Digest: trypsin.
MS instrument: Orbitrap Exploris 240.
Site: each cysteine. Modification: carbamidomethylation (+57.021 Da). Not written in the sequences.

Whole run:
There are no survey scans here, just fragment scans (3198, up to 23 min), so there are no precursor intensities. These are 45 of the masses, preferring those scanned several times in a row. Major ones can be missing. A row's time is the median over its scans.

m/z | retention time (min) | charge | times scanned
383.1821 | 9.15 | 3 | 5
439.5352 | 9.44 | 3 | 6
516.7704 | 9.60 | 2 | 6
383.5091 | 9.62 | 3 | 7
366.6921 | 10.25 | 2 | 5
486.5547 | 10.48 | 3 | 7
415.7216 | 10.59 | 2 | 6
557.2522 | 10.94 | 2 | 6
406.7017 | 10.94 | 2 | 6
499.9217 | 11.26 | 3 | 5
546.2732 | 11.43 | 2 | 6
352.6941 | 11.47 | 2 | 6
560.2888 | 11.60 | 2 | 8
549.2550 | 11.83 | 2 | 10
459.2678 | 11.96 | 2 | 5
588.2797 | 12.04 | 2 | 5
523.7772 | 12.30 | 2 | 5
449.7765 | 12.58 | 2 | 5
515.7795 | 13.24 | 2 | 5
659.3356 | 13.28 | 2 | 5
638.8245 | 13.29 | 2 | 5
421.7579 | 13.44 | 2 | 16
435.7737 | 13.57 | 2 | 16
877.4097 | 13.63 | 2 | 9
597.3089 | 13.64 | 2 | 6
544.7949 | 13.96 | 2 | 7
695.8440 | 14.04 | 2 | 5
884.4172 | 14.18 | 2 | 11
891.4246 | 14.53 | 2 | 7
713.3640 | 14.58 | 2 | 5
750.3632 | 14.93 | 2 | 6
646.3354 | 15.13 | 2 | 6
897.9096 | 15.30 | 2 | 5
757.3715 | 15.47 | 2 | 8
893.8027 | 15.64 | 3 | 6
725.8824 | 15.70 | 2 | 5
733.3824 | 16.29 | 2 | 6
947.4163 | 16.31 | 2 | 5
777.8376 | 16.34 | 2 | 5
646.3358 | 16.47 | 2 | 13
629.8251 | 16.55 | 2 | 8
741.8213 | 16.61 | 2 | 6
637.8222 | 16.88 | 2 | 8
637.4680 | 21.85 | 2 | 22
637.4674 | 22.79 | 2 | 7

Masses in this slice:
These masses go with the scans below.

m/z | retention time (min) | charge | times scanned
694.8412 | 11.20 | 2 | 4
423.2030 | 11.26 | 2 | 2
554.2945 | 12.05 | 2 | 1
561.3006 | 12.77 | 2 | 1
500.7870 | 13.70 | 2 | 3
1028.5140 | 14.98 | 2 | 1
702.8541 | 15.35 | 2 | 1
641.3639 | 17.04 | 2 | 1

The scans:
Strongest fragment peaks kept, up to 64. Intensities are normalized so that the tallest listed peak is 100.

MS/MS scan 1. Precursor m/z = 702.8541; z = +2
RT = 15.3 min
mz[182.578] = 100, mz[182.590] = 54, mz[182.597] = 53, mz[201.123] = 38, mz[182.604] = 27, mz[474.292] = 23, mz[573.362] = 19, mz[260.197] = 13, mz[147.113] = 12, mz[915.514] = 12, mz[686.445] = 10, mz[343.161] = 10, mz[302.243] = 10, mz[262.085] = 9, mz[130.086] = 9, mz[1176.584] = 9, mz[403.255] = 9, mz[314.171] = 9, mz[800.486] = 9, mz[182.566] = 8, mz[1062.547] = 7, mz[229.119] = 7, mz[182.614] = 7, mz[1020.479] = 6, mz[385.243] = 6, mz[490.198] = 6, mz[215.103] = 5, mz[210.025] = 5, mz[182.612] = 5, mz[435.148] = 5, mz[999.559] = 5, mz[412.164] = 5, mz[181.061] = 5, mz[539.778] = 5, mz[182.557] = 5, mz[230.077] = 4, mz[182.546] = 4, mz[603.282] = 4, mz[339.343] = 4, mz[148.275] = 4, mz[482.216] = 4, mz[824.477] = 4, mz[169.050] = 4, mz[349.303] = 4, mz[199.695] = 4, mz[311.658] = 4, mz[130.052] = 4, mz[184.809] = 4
Matched peaks: 130.09 = y1-NH3 | 147.11 = y1 | 201.12 = a2 | 229.12 = b2 | 260.20 = y2 | 314.17 = int VAE[Methyl] | 343.16 = b3 | 385.24 = y3-H2O | 403.26 = y3 | 474.29 = y4 | 490.20 = b4 | 573.36 = y5 | 686.45 = y6 | 800.49 = y7 | 915.51 = y8 | 1062.55 = y9 | 1176.58 = y10
Peptide: DLNM[Oxidation]DNIVAE[Methyl]IK - fairly high

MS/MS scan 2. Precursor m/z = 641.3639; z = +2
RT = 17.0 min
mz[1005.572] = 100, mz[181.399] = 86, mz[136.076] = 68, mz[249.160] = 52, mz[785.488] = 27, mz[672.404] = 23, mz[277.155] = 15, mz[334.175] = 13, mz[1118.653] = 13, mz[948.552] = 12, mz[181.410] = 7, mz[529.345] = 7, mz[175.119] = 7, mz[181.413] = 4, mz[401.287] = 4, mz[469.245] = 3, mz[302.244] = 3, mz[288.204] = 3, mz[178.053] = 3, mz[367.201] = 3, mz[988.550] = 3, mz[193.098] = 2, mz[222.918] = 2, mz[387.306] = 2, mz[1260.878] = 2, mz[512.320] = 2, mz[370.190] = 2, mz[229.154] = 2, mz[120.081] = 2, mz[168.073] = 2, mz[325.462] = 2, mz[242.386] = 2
Matched peaks: 136.08 = immonium Y | 175.12 = y1 | 249.16 = a2 | 277.16 = b2 | 288.20 = y2 | 334.18 = b3 | 401.29 = y3 | 512.32 = y4-NH3 | 529.35 = y4 | 672.40 = y5 | 785.49 = y6 | 948.55 = y7 | 988.55 = y8-NH3 | 1005.57 = y8 | 1118.65 = y9
Peptide: YLGYLE[Methyl]QLLR - fairly high

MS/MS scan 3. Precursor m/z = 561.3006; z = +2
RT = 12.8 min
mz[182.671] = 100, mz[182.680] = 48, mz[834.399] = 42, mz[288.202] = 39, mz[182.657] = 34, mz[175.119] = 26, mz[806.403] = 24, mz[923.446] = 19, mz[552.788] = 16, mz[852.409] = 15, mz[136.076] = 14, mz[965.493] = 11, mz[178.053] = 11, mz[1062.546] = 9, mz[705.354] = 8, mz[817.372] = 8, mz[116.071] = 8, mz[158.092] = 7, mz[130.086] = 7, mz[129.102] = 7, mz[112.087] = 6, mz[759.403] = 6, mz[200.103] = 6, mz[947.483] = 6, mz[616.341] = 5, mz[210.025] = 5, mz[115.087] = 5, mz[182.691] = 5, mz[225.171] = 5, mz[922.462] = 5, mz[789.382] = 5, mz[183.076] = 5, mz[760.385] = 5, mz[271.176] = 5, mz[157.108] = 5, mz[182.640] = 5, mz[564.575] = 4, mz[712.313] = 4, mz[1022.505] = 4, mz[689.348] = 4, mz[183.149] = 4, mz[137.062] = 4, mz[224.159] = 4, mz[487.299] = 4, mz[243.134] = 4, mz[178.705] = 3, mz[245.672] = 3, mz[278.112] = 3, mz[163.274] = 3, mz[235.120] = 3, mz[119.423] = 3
Matched peaks: 112.09 = immonium R-NH3 | 136.08 = immonium Y | 157.11 = y1-H2O | 158.09 = y1-NH3 | 175.12 = y1 | 271.18 = y2-NH3 | 288.20 = y2 | 552.79 = parent-NH3++ | 689.35 = y5 | 705.35 = b5 | 806.40 = a6 | 817.37 = b6-NH3 | 834.40 = b6 | 852.41 = y6 | 947.48 = b7 | 965.49 = y7
Peptide: RLYE[Methyl]EEIR - low / RLYEE[Methyl]EIR - low

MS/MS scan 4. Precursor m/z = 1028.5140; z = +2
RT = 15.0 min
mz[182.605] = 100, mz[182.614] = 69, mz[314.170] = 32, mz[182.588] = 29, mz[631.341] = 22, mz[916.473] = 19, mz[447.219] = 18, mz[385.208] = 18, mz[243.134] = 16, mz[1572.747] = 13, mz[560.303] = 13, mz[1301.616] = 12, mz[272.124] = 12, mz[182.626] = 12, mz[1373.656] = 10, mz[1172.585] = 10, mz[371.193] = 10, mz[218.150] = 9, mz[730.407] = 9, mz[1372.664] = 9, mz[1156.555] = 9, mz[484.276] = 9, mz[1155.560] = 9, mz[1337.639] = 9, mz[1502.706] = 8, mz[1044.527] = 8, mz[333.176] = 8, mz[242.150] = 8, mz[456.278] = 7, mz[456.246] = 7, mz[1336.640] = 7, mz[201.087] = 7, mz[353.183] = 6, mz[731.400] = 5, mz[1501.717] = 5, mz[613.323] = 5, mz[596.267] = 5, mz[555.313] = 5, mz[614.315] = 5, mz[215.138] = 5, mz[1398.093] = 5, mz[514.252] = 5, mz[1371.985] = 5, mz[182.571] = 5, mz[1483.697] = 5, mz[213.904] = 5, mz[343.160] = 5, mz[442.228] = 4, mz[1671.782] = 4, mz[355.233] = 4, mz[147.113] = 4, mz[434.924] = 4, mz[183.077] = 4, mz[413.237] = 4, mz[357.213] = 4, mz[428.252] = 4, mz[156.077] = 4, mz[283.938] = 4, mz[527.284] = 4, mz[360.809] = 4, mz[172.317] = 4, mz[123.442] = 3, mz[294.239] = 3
Matched peaks: no ion series assigned
Peptide: unknown

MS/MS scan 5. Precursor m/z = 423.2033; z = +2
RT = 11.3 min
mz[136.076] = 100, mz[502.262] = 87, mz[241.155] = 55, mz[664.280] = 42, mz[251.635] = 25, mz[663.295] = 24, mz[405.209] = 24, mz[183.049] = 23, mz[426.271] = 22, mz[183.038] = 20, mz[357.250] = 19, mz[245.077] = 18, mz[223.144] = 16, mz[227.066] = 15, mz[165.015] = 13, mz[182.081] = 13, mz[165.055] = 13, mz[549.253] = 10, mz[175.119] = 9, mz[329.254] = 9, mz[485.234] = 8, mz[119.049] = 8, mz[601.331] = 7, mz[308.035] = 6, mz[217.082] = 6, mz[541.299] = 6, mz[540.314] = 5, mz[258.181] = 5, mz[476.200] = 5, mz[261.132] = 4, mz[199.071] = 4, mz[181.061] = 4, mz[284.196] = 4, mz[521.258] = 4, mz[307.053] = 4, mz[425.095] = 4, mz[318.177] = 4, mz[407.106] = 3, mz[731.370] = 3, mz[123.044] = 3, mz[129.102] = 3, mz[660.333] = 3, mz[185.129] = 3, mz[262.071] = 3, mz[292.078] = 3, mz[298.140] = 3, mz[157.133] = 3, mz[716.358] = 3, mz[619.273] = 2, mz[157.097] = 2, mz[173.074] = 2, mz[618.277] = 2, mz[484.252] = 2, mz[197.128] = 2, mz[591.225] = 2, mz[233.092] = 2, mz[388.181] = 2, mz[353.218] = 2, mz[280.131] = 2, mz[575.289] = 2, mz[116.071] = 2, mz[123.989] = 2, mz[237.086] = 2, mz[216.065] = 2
Matched peaks: 175.12 = y1 | 217.08 = a2 | 227.07 = b2-H2O | 245.08 = b2 | 251.64 = y4++ | 318.18 = y2 | 388.18 = y3-NH3 | 405.21 = y3 | 484.25 = y4-H2O | 485.23 = y4-NH3 | 502.26 = y4 | 601.33 = y5 | 716.36 = y6
Peptide: EDVPSE[Methyl]R - fairly high

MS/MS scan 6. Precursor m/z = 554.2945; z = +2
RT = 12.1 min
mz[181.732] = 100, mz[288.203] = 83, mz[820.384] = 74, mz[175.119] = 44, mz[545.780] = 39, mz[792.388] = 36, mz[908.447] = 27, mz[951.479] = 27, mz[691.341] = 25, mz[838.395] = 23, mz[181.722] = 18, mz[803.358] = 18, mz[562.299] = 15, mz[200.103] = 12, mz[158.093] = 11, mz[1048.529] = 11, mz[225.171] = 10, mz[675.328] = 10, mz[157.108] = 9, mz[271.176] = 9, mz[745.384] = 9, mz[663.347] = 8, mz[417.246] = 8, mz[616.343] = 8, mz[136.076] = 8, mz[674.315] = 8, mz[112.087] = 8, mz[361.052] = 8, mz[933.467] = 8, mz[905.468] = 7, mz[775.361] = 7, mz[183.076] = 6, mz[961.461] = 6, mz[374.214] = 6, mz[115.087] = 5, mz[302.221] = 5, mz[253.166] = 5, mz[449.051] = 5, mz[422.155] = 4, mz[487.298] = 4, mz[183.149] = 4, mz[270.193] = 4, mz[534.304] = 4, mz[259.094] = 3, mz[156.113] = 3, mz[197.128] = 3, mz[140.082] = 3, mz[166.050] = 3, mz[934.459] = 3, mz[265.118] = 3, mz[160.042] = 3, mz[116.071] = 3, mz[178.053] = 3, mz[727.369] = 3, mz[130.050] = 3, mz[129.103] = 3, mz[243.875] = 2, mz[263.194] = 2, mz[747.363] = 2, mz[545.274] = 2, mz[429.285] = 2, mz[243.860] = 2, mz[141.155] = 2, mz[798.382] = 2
Matched peaks: 112.09 = immonium R-NH3 | 136.08 = immonium Y | 157.11 = y1-H2O | 158.09 = y1-NH3 | 175.12 = y1 | 253.17 = b2-NH3 | 259.09 = int EE | 270.19 = b2 | 271.18 = y2-NH3 | 288.20 = y2 | 417.25 = y3 | 422.16 = int YEE | 534.30 = a4 | 545.27 = b4-NH3 | 545.78 = parent-NH3++ | 562.30 = b4 | 663.35 = a5 | 674.32 = b5-NH3 | 675.33 = y5 | 691.34 = b5 | 792.39 = a6 | 803.36 = b6-NH3 | 820.38 = b6 | 838.40 = y6 | 905.47 = a7 | 933.47 = b7 | 934.46 = y7-NH3 | 951.48 = y7
Peptide: RLYEEEIR - high

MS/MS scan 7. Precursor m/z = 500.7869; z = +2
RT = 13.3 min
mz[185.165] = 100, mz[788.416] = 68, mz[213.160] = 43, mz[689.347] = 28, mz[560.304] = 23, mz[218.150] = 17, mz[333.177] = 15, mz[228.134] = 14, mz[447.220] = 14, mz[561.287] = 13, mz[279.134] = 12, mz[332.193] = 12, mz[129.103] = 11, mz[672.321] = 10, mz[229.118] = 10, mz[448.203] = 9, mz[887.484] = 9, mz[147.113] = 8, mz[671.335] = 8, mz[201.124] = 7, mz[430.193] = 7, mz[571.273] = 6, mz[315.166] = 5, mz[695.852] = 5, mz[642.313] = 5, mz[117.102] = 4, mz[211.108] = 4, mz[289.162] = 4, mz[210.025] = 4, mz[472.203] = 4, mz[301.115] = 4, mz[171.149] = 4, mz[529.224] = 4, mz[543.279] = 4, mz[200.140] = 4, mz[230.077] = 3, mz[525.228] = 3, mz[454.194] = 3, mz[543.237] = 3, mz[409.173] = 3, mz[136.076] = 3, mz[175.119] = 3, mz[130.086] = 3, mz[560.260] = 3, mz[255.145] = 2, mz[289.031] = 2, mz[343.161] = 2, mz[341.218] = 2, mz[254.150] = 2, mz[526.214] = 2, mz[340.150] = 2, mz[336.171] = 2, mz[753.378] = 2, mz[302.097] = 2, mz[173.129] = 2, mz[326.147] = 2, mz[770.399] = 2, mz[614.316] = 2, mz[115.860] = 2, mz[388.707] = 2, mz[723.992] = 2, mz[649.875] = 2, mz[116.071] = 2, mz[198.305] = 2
Matched peaks: 129.10 = y1-H2O | 130.09 = y1-NH3 | 147.11 = y1 | 185.17 = a2 | 200.14 = y2-H2O | 201.12 = y2-NH3 | 213.16 = b2 | 218.15 = y2 | 228.13 = int VQ | 229.12 = int ID | 302.10 = int DN[Deamidated]A | 315.17 = y3-H2O | 333.18 = y3 | 336.17 = y6-H2O++ | 341.22 = int VQI | 430.19 = y4-H2O | 448.20 = y4 | 472.20 = int QIDN[Deamidated] | 543.28 = y5-H2O | 561.29 = y5 | 671.34 = y6-H2O | 672.32 = y6-NH3 | 689.35 = y6 | 770.40 = y7-H2O | 788.42 = y7 | 887.48 = y8
Peptide: LVVQIDN[Deamidated]AK - low / LVVQ[Deamidated]IDNAK - very low / LVVEIDNAK - very low

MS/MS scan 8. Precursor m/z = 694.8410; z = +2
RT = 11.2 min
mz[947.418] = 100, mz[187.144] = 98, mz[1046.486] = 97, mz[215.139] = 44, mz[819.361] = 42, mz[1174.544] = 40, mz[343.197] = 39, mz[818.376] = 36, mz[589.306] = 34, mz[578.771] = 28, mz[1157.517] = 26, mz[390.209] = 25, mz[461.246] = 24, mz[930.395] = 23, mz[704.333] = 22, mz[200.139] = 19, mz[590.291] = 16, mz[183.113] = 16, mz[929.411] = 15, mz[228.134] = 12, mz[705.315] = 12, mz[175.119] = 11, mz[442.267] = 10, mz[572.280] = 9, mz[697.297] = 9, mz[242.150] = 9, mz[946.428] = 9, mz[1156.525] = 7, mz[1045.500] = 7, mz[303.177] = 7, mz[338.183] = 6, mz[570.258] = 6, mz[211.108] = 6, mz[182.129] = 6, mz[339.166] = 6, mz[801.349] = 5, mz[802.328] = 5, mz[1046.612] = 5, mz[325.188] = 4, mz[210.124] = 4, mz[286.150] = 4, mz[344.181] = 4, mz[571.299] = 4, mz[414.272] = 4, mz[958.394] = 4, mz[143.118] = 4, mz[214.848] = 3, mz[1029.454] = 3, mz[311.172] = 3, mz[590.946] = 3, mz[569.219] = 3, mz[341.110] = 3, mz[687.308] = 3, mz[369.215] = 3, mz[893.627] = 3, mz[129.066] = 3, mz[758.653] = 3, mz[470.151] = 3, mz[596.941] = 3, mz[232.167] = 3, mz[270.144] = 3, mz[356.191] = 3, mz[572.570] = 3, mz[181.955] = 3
Matched peaks: 175.12 = y1 | 187.14 = a2 | 200.14 = int QV-CO | 215.14 = b2 | 228.13 = int QV | 242.15 = int LQ | 286.15 = y2-NH3 | 303.18 = y2 | 325.19 = b3-H2O | 343.20 = b3 | 356.19 = int QVQ | 390.21 = y3 | 414.27 = a4 | 442.27 = b4 | 461.25 = y4 | 571.30 = y5-H2O | 572.28 = y5-NH3 | 578.77 = y10-H2O++ | 589.31 = y5 | 687.31 = y6-NH3 | 704.33 = y6 | 801.35 = y7-H2O | 802.33 = y7-NH3 | 819.36 = y7 | 929.41 = y8-H2O | 930.40 = y8-NH3 | 947.42 = y8 | 1029.45 = y9-NH3 | 1046.49 = y9 | 1156.53 = y10-H2O | 1157.52 = y10-NH3 | 1174.54 = y10
Peptide: TLQVQN[Deamidated]DQASQR - medium / TLQVQ[Deamidated]NDQASQR - very low / TLQVQNDQ[Deamidated]ASQR - very low

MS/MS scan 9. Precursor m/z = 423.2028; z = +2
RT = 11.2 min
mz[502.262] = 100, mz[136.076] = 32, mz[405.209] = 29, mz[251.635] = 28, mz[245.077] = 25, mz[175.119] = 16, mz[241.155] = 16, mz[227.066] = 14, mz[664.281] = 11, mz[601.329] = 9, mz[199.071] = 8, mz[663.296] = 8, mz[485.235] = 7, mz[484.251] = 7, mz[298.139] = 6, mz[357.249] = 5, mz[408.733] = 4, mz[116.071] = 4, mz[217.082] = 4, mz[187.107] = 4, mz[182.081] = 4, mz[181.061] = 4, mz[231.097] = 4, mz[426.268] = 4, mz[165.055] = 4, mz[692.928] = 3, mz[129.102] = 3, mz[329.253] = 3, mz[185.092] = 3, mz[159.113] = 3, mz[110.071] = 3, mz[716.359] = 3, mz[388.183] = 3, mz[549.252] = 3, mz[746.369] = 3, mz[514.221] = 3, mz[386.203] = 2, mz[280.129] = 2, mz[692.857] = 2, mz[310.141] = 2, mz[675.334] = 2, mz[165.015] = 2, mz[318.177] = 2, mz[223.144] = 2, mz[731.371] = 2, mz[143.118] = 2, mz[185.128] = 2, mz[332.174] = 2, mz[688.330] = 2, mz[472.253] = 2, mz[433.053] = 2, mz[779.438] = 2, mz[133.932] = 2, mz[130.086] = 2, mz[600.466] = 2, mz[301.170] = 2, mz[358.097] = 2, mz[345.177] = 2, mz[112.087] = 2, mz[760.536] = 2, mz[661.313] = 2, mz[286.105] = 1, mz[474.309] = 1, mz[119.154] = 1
Same precursor as scan 5 and at about the same time. Recurring here: scan 5's b2, y1, y2, y3, y4, y4++, y5 and y6.
Matched peaks: 112.09 = immonium R-NH3 | 175.12 = y1 | 185.09 = int PS | 217.08 = a2 | 227.07 = b2-H2O | 231.10 = int SE[Methyl] | 245.08 = b2 | 251.64 = y4++ | 301.17 = y5++ | 318.18 = y2 | 388.18 = y3-NH3 | 405.21 = y3 | 484.25 = y4-H2O | 485.24 = y4-NH3 | 502.26 = y4 | 601.33 = y5 | 716.36 = y6
Peptide: EDVPSE[Methyl]R - fairly high

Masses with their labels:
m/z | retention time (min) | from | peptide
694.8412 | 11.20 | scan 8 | TLQVQN[Deamidated]DQASQR (site uncertain)
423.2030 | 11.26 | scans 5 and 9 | EDVPSE[Methyl]R
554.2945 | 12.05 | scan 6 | RLYEEEIR
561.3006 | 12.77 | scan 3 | RLYE[Methyl]EEIR (site uncertain)
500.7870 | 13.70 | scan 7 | LVVQIDN[Deamidated]AK (only a guess)
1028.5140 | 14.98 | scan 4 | not assigned
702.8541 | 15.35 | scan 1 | DLNM[Oxidation]DNIVAE[Methyl]IK
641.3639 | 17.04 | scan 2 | YLGYLE[Methyl]QLLR